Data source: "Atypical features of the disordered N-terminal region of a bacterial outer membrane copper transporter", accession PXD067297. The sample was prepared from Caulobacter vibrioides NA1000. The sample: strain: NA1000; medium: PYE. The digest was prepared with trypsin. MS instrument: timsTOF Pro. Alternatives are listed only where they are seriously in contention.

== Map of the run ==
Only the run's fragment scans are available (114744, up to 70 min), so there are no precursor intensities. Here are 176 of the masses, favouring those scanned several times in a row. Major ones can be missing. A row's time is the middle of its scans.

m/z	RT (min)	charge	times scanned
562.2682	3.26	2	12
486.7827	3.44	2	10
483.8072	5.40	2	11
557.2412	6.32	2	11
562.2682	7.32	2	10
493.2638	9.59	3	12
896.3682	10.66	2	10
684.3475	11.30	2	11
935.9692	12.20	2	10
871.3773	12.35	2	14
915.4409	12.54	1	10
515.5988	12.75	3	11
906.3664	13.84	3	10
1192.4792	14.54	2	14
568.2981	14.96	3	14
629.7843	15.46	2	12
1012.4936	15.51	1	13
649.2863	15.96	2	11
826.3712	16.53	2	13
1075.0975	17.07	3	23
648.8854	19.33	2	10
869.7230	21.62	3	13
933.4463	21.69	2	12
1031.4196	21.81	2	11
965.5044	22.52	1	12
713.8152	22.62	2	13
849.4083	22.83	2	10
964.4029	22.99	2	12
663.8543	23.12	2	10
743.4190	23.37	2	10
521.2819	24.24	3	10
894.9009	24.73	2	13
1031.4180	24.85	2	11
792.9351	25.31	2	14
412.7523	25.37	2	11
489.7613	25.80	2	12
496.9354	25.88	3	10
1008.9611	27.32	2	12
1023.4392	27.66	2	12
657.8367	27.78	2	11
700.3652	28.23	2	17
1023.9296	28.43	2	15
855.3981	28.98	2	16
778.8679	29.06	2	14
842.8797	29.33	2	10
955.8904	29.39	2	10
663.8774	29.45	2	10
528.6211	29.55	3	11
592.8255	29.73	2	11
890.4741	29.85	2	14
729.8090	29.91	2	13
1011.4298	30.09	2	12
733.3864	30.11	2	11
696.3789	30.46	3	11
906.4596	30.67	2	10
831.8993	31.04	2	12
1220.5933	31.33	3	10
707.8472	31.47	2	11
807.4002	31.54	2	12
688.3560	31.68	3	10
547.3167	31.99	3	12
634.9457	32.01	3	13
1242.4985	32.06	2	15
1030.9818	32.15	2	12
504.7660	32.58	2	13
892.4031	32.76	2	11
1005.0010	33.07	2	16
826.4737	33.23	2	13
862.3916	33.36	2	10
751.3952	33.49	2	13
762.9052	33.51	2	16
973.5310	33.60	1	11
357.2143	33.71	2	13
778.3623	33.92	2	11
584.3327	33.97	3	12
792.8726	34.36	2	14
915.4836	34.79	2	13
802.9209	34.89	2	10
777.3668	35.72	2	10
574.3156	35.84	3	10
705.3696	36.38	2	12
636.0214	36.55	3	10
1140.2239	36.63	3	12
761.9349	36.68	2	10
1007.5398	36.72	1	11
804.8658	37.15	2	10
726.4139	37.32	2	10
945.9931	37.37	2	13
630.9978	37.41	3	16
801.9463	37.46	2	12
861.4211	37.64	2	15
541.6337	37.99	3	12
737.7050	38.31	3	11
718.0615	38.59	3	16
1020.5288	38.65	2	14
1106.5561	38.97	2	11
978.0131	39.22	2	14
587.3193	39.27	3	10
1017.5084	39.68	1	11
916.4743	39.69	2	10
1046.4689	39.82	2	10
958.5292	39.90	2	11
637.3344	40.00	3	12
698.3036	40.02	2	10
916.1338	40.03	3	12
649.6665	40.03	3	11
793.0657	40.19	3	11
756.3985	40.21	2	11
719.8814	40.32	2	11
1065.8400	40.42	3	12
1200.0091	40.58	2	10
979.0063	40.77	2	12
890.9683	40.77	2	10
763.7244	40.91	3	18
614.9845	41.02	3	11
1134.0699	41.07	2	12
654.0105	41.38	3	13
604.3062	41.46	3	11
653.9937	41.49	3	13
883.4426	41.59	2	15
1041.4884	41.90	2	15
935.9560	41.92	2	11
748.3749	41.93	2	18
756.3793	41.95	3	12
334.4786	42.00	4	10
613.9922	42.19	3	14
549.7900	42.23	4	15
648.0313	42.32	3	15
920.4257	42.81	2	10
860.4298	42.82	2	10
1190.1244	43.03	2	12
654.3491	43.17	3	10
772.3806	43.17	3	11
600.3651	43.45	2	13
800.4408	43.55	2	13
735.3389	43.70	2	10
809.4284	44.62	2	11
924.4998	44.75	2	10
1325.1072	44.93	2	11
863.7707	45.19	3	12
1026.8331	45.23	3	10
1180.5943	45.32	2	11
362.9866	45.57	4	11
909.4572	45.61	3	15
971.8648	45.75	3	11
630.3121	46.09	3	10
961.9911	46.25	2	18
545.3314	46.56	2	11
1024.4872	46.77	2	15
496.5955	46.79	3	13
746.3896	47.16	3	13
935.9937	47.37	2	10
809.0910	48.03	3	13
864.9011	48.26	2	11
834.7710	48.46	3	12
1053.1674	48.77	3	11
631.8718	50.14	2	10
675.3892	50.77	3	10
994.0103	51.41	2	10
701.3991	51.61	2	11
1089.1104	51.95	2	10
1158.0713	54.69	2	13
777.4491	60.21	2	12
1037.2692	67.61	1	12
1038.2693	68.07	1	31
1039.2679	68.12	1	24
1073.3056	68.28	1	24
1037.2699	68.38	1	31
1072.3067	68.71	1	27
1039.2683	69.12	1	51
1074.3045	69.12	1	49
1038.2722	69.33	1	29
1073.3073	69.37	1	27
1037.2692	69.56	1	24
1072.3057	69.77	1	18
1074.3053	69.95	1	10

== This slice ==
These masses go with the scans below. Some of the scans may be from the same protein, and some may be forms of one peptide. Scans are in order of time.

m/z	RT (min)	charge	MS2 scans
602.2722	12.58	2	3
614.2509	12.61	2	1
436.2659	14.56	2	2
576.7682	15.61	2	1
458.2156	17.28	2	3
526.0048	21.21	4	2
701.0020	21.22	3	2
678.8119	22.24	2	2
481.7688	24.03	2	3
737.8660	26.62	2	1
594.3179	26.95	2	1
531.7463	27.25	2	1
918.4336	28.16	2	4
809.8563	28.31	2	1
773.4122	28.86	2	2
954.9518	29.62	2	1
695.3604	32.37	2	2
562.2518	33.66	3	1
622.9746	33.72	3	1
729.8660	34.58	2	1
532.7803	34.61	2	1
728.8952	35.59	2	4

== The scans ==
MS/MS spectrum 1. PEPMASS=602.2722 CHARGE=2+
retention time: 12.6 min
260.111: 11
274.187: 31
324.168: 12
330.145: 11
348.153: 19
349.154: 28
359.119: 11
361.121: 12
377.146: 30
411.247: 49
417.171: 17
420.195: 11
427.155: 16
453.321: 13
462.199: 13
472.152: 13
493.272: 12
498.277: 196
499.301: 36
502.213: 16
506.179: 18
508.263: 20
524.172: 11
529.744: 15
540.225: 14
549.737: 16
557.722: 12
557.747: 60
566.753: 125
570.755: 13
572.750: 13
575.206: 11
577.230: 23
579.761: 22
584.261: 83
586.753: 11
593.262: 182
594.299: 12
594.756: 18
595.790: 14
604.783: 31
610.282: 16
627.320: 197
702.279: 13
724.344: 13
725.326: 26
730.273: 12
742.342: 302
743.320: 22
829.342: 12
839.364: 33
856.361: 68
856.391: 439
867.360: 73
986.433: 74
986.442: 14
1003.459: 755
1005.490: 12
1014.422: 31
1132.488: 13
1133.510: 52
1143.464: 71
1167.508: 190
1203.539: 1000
Sequences that fit:
* AEFNDESHVR	very high, 99%
Marked peaks:
274.187: y2
411.247: y3
498.277: y4
627.320: y5
742.342: y6
856.391: y7
1003.459: y8
1132.488: y9
566.753: y9++
348.153: b3
462.199: b4
577.230: b5
724.344: y6-H2O
725.326: y6-NH3
839.364: y7-NH3
986.433: y8-NH3
557.747: y9-H2O++
330.145: b3-H2O
593.262: precursor-H2O++
1203.539: precursor
324.168: int(SHV)
359.119: int(NDE)
377.146: int(FND)

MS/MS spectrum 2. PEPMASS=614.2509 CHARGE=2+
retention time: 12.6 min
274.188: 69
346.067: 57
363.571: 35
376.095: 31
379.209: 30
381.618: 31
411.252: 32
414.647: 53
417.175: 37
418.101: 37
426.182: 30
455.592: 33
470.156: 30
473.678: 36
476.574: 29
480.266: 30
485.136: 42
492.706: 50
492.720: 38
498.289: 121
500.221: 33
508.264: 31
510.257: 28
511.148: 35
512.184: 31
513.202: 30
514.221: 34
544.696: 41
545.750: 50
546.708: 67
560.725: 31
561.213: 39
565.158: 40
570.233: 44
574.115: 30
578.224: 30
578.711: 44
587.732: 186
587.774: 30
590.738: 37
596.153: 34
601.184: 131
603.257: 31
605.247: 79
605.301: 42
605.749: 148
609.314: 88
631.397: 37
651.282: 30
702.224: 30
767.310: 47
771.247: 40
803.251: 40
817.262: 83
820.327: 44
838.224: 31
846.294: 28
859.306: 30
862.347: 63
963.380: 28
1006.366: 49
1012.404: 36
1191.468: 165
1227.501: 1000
Sequences that fit:
* AEFNDESHVR and an aluminium ion in place of three protons (+23.958 Da), position not fixed by the fragments	low, 40%
* other	low, 60%
Marked peaks:
274.188: y2
411.252: y3
514.221: y8++
601.184: b5
817.262: b7
480.266: y4-H2O
609.314: y5-H2O
862.347: y7-H2O
605.247: precursor-H2O++
605.749: precursor-NH3++
1227.501: precursor

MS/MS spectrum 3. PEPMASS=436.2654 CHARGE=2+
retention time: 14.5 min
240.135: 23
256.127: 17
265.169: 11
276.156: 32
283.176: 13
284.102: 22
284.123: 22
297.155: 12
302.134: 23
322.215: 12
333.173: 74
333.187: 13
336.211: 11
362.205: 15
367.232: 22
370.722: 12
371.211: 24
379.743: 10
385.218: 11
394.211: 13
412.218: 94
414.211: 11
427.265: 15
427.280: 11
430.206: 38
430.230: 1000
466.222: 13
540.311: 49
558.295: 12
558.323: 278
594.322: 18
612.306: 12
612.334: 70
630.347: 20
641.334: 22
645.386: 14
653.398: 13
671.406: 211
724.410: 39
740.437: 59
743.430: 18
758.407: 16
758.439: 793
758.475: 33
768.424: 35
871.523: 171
Sequences that fit:
* LSLKPGEK	very high, 99%
Marked peaks:
276.156: y2
333.173: y3
430.230: y4
558.323: y5
671.406: y6
336.211: y6++
758.439: y7
412.218: y4-H2O
540.311: y5-H2O
653.398: y6-H2O
740.437: y7-H2O
370.722: y7-H2O++
371.211: y7-NH3++
427.265: precursor-H2O++
871.523: precursor
283.176: int(KPG)
284.123: int(PGE)

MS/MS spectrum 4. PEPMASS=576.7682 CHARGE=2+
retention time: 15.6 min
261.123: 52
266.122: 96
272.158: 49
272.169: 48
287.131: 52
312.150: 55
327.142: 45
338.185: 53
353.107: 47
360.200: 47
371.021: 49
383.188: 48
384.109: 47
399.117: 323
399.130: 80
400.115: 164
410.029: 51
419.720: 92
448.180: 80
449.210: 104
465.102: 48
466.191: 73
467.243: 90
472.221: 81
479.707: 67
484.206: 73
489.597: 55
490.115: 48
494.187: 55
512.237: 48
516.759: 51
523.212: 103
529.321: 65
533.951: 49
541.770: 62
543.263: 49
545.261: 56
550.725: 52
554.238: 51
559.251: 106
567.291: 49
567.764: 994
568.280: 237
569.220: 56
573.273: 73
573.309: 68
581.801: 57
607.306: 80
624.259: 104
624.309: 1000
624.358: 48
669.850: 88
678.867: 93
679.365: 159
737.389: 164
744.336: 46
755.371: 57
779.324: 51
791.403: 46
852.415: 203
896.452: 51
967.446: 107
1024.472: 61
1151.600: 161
Sequences that fit:
* QGN[Deamidated]DIGTQYR	very high, 98%
Marked peaks:
338.185: y2
567.291: y4
624.309: y5
737.389: y6
852.415: y7
967.446: y8
1024.472: y9
449.210: y3-NH3
360.200: y6-H2O++
399.117: b4-NH3
569.220: b6-NH3
567.764: precursor-H2O++
272.158: int(IGT)

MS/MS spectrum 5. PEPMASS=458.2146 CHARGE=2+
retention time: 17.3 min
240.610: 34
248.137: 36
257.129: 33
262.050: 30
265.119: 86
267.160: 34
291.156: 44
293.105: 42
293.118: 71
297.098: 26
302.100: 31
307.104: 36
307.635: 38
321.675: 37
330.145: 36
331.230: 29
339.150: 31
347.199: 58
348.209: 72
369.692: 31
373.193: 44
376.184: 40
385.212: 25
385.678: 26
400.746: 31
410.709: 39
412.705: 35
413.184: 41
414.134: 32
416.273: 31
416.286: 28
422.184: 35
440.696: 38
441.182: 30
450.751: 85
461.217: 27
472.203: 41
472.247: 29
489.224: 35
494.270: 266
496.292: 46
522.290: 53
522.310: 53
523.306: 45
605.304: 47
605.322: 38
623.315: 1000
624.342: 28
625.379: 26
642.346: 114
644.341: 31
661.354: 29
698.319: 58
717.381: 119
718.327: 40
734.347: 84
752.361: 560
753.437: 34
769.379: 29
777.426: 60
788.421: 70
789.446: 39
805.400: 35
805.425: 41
Sequences that fit:
* YEEFATR	high, 95%
Marked peaks:
347.199: y3
494.270: y4
623.315: y5
752.361: y6
293.118: b2
605.304: y5-H2O
734.347: y6-H2O
265.119: a2

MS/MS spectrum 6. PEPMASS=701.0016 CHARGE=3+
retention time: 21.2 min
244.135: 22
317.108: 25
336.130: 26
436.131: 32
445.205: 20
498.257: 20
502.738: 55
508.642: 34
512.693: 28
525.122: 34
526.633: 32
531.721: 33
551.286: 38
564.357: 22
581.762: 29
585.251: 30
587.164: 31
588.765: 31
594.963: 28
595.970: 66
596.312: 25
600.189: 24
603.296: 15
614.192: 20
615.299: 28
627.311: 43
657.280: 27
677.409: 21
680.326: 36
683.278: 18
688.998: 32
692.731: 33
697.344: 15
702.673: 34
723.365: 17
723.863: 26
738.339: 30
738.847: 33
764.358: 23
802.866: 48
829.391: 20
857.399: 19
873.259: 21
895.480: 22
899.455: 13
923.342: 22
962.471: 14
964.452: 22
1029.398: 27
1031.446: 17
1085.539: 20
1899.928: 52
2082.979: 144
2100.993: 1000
Sequences that fit:
* GGSDKPDLKAEFNDESHVR	high, 90%
Marked peaks:
627.311: y5
1899.928: y16
317.108: b4
445.205: b5
657.280: b7
680.326: b13++
2100.993: precursor

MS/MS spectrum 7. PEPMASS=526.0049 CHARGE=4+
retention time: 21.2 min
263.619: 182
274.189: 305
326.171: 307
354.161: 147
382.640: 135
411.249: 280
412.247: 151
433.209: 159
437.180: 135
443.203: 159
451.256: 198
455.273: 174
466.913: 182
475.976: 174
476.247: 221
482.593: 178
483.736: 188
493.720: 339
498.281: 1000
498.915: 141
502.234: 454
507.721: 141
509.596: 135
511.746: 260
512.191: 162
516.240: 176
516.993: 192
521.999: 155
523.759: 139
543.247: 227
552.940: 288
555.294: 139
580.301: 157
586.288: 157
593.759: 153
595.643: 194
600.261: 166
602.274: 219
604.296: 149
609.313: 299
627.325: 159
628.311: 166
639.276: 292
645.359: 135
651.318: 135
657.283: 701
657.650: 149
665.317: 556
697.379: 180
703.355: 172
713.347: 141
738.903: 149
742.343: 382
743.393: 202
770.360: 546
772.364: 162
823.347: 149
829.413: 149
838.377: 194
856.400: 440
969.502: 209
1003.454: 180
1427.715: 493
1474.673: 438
Relative to scan 1, this peptide measures about 897.46 Da heavier. Recurring here: that scan's y2, y3, y4, y5, y6, y7 and y8. Shifted by that mass: that scan's b5 to 1474.673 (b14 here).
Sequences that fit:
* GGSDKPDLKAEFNDESHVR	very high, 99%
Marked peaks:
274.189: y2
411.249: y3
498.281: y4
627.325: y5
742.343: y6
856.400: y7
1003.454: y8
502.234: y8++
602.274: y10++
552.940: y14+++
595.643: y15+++
511.746: y18++++
657.283: b7
770.360: b8
969.502: b10
1474.673: b14
609.313: y5-H2O
838.377: y7-H2O
493.720: y8-NH3++
593.759: y10-NH3++
1427.715: y12-NH3
639.276: b7-H2O
476.247: b10-H2O++
326.171: int(PDL)

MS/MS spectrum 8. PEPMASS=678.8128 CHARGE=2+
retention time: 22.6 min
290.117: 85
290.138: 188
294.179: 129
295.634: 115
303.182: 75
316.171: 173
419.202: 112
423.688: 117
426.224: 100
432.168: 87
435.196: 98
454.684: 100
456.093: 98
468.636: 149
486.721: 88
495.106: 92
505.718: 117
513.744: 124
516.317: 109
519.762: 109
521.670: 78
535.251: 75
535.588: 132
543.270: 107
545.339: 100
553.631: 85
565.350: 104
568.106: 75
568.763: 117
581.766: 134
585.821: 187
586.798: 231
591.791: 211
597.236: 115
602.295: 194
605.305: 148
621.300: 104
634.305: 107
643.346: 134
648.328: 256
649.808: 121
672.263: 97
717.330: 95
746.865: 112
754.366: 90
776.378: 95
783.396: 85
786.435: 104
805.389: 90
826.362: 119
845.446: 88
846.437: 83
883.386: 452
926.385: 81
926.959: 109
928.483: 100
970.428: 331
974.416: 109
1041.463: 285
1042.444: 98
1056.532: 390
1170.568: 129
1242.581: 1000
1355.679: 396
Sequences that fit:
* MALASGADYTSNR	very high, 99%
Marked peaks:
826.362: y7
883.386: y8
970.428: y9
1041.463: y10
316.171: b3
602.295: b7
717.330: b8
568.763: y11-H2O++

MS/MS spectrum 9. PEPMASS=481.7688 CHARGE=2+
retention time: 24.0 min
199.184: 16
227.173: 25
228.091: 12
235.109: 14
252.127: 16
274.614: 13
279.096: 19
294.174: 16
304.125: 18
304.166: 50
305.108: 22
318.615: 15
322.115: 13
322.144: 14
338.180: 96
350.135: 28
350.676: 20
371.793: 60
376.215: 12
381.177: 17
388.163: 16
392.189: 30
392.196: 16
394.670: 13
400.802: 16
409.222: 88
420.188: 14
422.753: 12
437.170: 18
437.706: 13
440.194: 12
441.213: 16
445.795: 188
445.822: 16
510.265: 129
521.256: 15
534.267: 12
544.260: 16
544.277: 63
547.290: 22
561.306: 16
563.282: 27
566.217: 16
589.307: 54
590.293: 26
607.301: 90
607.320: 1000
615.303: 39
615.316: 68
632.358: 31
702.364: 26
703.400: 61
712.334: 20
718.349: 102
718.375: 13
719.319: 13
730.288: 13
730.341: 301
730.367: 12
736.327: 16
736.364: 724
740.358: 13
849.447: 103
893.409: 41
Sequences that fit:
* LIEPTAYR	very high, 99%
Marked peaks:
338.180: y2
409.222: y3
510.265: y4
607.320: y5
304.166: y5++
736.364: y6
849.447: y7
227.173: b2
392.196: y3-NH3
589.307: y5-H2O
590.293: y5-NH3
718.349: y6-H2O
199.184: a2
Likely co-fragmented peptide: AYDAYSFK (2+, m/z 482.72): b2 235.109, b3 350.135, y4 544.277, y5 615.316, y6 730.341, y7 893.409

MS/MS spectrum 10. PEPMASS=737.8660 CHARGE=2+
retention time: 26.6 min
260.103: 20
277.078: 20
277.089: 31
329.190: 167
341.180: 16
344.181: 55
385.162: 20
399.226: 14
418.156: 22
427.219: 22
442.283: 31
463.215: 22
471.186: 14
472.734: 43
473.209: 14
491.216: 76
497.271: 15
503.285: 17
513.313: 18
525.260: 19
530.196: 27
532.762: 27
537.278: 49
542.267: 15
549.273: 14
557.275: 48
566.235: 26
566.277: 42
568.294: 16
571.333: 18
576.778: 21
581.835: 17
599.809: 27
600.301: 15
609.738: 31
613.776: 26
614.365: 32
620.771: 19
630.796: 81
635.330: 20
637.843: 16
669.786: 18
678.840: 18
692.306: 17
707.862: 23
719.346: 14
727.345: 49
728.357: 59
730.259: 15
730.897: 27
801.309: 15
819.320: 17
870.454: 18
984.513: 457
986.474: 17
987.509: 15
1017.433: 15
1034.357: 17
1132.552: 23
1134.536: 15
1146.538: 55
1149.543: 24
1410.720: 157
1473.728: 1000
Sequences that fit:
* TLEM[Oxidation]PSADTALPGR	very high, 99%
Marked peaks:
329.190: y3
442.283: y4
513.313: y5
614.365: y6
984.513: y10
566.277: y11++
630.796: y12++
344.181: b3
491.216: b4
1146.538: b11
557.275: y11-H2O++
427.219: b4-CH4SO
473.209: b4-H2O

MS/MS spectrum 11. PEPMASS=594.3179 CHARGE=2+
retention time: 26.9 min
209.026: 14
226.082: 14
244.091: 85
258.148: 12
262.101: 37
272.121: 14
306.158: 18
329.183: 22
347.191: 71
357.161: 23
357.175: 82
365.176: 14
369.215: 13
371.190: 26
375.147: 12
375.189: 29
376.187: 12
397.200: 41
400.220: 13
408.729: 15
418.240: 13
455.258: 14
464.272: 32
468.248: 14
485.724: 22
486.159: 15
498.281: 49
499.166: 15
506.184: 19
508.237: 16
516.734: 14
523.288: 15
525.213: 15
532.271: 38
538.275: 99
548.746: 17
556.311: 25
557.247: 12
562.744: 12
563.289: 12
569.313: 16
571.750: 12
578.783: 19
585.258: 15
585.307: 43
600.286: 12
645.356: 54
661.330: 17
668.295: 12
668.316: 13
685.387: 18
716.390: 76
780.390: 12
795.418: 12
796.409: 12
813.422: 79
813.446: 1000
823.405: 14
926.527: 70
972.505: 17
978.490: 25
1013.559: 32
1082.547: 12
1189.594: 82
Sequences that fit:
* SSSLPALDAAQK	very high, 99%
Marked peaks:
532.271: y5
645.356: y6
716.390: y7
813.446: y8
926.527: y9
1013.559: y10
262.101: b3
375.189: b4
329.183: y3-NH3
400.220: y4-NH3
455.258: y9-NH3++
498.281: y10-H2O++
244.091: b3-H2O
357.175: b4-H2O
347.191: a4
585.307: precursor-H2O++
369.215: int(SLPA)
371.190: int(ALDA)

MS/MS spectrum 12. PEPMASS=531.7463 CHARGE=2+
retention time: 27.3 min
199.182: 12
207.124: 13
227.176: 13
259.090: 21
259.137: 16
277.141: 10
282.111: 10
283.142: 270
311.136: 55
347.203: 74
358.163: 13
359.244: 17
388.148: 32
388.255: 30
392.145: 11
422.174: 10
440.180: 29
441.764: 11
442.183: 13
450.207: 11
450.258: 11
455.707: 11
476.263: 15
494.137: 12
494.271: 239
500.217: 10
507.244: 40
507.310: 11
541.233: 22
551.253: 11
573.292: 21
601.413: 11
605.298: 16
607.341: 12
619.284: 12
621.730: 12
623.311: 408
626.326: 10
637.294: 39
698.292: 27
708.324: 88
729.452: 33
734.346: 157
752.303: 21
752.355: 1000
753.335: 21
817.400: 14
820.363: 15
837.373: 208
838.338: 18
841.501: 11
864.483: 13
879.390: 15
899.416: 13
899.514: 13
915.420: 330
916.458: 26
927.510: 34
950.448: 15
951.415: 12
Against scan 5, the neutral mass is about 147.06 Da heavier. Shared peaks include that scan's y3, y4, y5 and y6. Moved by the same mass: that scan's b2 to 440.180 (b3 here).
Sequences that fit:
* FYEEFATR	very high, 99%
Marked peaks:
347.203: y3
494.271: y4
623.311: y5
752.355: y6
915.420: y7
311.136: b2
440.180: b3
259.137: y2-NH3
476.263: y4-H2O
605.298: y5-H2O
734.346: y6-H2O
422.174: b3-H2O
283.142: a2
259.090: int(EE)

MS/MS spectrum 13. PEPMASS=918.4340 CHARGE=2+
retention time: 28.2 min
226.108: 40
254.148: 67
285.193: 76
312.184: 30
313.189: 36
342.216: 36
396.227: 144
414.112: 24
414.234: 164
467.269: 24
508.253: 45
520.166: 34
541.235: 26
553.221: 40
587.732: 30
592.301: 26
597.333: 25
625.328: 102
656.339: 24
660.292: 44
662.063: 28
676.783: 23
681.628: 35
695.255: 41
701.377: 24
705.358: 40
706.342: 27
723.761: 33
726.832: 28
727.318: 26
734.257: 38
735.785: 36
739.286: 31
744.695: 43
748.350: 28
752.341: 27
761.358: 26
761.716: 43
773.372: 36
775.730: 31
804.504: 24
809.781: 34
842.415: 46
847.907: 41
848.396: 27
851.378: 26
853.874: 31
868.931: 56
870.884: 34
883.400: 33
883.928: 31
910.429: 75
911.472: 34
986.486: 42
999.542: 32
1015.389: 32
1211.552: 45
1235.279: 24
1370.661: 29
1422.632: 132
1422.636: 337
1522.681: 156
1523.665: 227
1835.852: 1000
Sequences that fit:
* AAGITPNPTYEEVC[Carbamidomethyl]TGR	low, 55%
* other	low, 45%
Marked peaks:
1211.552: y10
1422.632: y12
1523.665: y13
313.189: b4
414.234: b5
625.328: b7
986.486: b10
396.227: b5-H2O
705.358: b8-NH3
285.193: a4
597.333: a7
1835.852: precursor

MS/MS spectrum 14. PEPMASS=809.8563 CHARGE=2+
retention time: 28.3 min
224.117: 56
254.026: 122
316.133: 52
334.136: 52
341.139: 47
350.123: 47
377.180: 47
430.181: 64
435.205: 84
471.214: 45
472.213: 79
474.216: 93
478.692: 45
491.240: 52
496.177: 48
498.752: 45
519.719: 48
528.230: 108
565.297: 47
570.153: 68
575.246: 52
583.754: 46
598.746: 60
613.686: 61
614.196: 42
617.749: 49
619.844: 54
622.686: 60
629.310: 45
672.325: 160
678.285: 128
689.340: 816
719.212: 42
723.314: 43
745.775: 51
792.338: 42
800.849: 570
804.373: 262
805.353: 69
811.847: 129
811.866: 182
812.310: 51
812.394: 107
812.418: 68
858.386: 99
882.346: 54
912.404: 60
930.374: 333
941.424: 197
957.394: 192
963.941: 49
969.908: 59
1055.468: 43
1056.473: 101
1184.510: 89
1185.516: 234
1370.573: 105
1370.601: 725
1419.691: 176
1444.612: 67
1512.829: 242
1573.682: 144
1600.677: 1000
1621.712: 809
Sequences that fit:
* TFWENHDPTQGMR	very high, 99%
Marked peaks:
491.240: y4
689.340: y6
804.373: y7
941.424: y8
471.214: y8++
1055.468: y9
528.230: y9++
1184.510: y10
1370.601: y11
435.205: b3
678.285: b5
930.374: b7
1444.612: b12
474.216: y4-NH3
672.325: y6-NH3
519.719: y9-NH3++
583.754: y10-H2O++
800.849: precursor-H2O++
496.177: int(ENHD)

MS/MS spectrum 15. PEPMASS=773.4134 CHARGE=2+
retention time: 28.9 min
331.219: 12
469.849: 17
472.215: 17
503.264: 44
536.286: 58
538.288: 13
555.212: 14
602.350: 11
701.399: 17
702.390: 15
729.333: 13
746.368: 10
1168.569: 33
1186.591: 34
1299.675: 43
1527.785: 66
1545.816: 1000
Sequences that fit:
* FVLNGAVVQN[Deamidated]GDRR	moderate, 65%
* FVLN[Deamidated]GAVVQNGDRR	very low, 20%
* other	very low, 15%
Marked peaks, taking the likeliest candidate:
331.219: y2
503.264: y4
746.368: y6
1186.591: y11
1299.675: y12
701.399: b7
729.333: y6-NH3
1168.569: y11-H2O
1545.816: precursor

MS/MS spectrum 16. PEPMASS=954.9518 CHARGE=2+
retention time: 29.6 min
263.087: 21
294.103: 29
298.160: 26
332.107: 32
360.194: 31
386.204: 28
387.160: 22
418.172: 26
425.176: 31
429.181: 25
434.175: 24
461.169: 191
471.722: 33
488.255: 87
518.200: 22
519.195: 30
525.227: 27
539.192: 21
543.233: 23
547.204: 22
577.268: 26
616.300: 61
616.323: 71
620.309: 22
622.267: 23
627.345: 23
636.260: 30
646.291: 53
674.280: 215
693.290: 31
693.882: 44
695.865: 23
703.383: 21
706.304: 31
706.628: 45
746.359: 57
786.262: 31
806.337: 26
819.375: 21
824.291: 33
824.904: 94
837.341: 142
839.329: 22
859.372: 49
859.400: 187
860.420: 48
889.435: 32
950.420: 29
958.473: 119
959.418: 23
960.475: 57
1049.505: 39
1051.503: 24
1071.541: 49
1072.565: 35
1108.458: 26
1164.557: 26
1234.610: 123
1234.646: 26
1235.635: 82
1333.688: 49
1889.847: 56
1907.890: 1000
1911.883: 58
Sequences that fit:
* MEAEGGVYLVNEQQNAR isolated at M+1	high, 90%
Marked peaks:
360.194: y3
488.255: y4
616.323: y5
859.400: y7
958.473: y8
1071.541: y9
1234.610: y10
1333.688: y11
695.865: y12++
461.169: b4
518.200: b5
674.280: b7
837.341: b8
950.420: b9
1049.505: b10
1907.890: precursor

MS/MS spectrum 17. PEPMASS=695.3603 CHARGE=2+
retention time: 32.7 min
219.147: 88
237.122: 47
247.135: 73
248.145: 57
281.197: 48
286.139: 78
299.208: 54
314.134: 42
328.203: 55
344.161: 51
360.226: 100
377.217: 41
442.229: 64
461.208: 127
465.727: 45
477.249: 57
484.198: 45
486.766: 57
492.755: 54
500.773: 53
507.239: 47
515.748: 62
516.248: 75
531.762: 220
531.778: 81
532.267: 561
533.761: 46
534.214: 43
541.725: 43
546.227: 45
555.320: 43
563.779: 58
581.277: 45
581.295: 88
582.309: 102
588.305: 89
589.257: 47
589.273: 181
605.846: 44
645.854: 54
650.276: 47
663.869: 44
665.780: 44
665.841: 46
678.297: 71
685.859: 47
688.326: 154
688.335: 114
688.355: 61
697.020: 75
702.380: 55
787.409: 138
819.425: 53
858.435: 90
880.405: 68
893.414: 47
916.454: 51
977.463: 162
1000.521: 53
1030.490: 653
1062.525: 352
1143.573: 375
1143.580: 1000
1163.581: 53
Sequences that fit:
* FVLN[Deamidated]GAVVQNGDR	high, 85%
* other	very low, 15%
Marked peaks:
461.208: y4
589.273: y5
688.335: y6
787.409: y7
858.435: y8
1030.490: y10
515.748: y10++
1143.573: y11
360.226: b3
532.267: b5
702.380: b7
507.239: y10-NH3++
563.779: y11-NH3++
219.147: a2
286.139: int(LN[Deamidated]G)
516.248: y10++ iso1

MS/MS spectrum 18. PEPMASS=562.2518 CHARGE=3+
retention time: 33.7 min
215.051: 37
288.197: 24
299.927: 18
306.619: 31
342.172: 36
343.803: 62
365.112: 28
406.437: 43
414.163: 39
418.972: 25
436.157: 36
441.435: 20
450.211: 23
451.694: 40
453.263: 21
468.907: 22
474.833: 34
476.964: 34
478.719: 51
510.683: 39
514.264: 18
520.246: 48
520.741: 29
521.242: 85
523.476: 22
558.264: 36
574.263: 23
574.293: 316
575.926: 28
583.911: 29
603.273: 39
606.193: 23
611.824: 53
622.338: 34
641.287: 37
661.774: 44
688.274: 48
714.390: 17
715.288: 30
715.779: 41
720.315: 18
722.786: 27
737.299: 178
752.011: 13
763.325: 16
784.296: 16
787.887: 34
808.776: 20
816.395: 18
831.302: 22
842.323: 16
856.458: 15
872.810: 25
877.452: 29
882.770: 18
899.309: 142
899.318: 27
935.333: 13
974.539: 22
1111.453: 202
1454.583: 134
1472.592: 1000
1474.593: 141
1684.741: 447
Sequences that fit: no peptide assigned

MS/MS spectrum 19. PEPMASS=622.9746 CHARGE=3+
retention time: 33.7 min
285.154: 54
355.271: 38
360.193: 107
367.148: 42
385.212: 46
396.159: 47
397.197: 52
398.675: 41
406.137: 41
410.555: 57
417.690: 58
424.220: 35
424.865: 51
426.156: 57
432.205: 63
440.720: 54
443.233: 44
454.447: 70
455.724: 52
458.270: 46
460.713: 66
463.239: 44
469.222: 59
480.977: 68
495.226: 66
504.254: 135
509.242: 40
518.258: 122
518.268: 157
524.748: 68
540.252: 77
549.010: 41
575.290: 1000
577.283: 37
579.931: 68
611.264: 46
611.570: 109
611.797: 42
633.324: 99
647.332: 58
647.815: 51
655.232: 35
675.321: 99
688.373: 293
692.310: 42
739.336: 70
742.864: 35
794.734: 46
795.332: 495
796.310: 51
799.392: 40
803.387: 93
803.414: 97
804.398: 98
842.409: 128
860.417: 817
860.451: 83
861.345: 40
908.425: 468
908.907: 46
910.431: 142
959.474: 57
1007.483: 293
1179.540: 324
Sequences that fit:
* DGNHSGGLGLVGDIGGTNAR	high, 90%
Marked peaks:
360.193: y3
518.268: y5
575.290: y6
688.373: y7
803.387: y8
860.417: y9
959.474: y10
795.332: b9
908.425: b10
1007.483: b11
504.254: b11++
1179.540: b13
675.321: b15++
443.233: y4-H2O
842.409: y9-H2O
406.137: b4-H2O
285.154: int(GGLG)
396.159: int(GNHS)

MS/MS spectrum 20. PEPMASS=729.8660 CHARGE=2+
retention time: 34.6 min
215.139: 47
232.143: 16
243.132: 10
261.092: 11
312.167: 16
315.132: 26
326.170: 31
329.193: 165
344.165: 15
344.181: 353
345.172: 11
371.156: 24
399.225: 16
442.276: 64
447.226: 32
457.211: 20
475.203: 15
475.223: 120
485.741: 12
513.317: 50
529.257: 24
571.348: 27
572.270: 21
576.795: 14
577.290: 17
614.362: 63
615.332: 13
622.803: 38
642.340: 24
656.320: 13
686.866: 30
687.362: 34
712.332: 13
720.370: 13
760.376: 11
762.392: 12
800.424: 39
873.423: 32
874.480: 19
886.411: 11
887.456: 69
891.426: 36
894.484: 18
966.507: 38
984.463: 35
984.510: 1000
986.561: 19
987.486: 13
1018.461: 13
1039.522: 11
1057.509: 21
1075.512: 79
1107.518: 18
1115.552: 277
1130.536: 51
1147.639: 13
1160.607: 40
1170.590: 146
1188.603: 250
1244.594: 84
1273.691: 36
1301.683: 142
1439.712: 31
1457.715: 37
Against scan 10, this peptide measures about 16.00 Da lighter. Recurring here: that scan's b3, y3, y4, y5, y6 and y10. Shifted by that mass, divided by the ion's charge: that scan's b4 to 475.223, b11 to 1130.536, y12++ to 622.803.
Sequences that fit:
* TLEMPSADTALPGR	very high, 99%
Marked peaks:
232.143: y2
329.193: y3
442.276: y4
513.317: y5
614.362: y6
800.424: y8
887.456: y9
984.510: y10
1115.552: y11
1244.594: y12
622.803: y12++
215.139: b2
344.181: b3
475.223: b4
572.270: b5
1130.536: b11
312.167: y3-NH3
966.507: y10-H2O
326.170: b3-H2O
457.211: b4-H2O
712.332: b7-H2O
447.226: a4
243.132: int(LE)
261.092: int(EM)
371.156: int(PSAD)

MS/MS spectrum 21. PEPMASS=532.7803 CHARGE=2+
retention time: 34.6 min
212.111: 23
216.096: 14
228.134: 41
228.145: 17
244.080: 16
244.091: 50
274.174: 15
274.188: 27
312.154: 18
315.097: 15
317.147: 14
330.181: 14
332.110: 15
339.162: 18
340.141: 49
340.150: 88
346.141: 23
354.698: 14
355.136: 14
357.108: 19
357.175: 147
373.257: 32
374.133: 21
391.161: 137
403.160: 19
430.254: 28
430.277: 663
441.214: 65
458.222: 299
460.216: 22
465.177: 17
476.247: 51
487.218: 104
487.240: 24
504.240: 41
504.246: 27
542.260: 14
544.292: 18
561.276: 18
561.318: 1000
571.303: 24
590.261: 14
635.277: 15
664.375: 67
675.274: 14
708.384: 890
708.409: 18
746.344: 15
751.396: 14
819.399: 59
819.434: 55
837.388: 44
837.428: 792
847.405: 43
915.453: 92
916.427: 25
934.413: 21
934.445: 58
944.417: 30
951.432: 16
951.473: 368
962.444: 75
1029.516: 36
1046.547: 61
Sequences that fit:
* LNEFMGVVR	very high, 99%
Marked peaks:
274.188: y2
373.257: y3
430.277: y4
561.318: y5
708.384: y6
354.698: y6++
837.428: y7
951.473: y8
228.134: b2
357.175: b3
504.246: b4
544.292: y5-NH3
934.445: y8-NH3
339.162: b3-H2O
340.150: b3-NH3
487.218: b4-NH3
675.274: b6-NH3
216.096: int(NE-CO)
244.091: int(NE)
391.161: int(NEF)

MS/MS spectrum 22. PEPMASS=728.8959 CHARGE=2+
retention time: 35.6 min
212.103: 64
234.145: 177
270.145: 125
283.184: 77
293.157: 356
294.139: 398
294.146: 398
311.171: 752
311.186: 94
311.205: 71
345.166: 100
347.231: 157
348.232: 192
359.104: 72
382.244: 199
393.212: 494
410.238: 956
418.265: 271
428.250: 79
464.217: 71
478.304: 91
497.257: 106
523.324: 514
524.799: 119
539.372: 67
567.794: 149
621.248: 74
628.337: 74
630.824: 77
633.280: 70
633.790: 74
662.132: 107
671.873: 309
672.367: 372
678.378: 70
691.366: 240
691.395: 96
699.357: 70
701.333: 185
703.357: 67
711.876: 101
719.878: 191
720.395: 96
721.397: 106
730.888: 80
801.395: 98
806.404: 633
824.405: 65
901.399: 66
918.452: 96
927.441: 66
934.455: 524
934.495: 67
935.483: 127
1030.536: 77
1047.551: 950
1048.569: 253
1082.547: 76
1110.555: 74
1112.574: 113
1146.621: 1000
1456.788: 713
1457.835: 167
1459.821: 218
Sequences that fit:
* NPVVLQDC[Carbamidomethyl]IAISK	very high, 99%
Marked peaks:
234.145: y2
347.231: y3
418.265: y4
806.404: y7
934.455: y8
1047.551: y9
1146.621: y10
671.873: y12++
212.103: b2
311.171: b3
410.238: b4
523.324: b5
1110.555: b10
1030.536: y9-NH3
293.157: b3-H2O
294.146: b3-NH3
393.212: b4-NH3
382.244: a4
719.878: precursor-H2O++
1456.788: precursor

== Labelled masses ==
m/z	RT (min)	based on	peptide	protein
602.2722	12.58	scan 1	AEFNDESHVR	Peptidyl-prolyl cis-trans isomerase (A0A0H3C7Y1)
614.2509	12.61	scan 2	AEFNDESHVR with an aluminium ion in place of three protons (+23.958 Da) (unlocalised) (only a guess)	Peptidyl-prolyl cis-trans isomerase (A0A0H3C7Y1), if the peptide is right
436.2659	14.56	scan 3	LSLKPGEK	flbT
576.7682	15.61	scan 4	QGN[Deamidated]DIGTQYR	msrA1
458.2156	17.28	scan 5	YEEFATR	flbT
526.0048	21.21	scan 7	GGSDKPDLKAEFNDESHVR	Peptidyl-prolyl cis-trans isomerase (A0A0H3C7Y1)
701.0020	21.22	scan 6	GGSDKPDLKAEFNDESHVR	Peptidyl-prolyl cis-trans isomerase (A0A0H3C7Y1)
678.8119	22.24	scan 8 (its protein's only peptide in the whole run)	MALASGADYTSNR	Acylneuraminate cytidylyltransferase (A0A258DEF1) (rests on one peptide)
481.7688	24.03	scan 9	LIEPTAYR	glk
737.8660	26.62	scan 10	TLEM[Oxidation]PSADTALPGR	msrA1
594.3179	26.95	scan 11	SSSLPALDAAQK	FMN reductase (A0A0H3CAG3)
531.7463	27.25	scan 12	FYEEFATR	flbT
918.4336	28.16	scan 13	AAGITPNPTYEEVC[Carbamidomethyl]TGR (uncertain)	msrA1, if the peptide is right
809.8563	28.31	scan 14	TFWENHDPTQGMR	msrA1
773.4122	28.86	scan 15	FVLNGAVVQN[Deamidated]GDRR (site uncertain)	flbT
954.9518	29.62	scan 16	MEAEGGVYLVNEQQNAR isolated at M+1	OstA-like protein (A0A0H3CDU2)
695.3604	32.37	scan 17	FVLN[Deamidated]GAVVQNGDR	flbT
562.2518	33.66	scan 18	unassigned	-
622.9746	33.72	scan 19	DGNHSGGLGLVGDIGGTNAR	glk
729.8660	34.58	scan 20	TLEMPSADTALPGR	msrA1
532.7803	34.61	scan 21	LNEFMGVVR	flbT
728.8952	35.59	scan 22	NPVVLQDC[Carbamidomethyl]IAISK	flbT

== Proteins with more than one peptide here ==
- Scans 1, 6 and 7: 2 peptides of Peptidyl-prolyl cis-trans isomerase (CCNA_01655, A0A0H3C7Y1). These scans cover residues 68-86 of its 155 residues. Scan 2 may belong here too.
- Scans 3, 5, 12, 15, 17, 21 and 22: 7 peptides of Probable flagellum biosynthesis repressor protein FlbT (flbT, B8H5S2). These scans cover residues 5-26 and 73-102 of its 141 residues.
- Scans 4, 10, 14 and 20: 3 peptides of Peptide methionine sulfoxide reductase MsrA 1 (msrA1, Q9A9I6). These scans cover residues 7-20 and 116-138 of its 217 residues. Scan 13 may belong here too.
- Scans 9 and 19: 2 peptides of Glucokinase (glk, B8GXA8). These scans cover residues 2-21 and 34-41 of its 331 residues.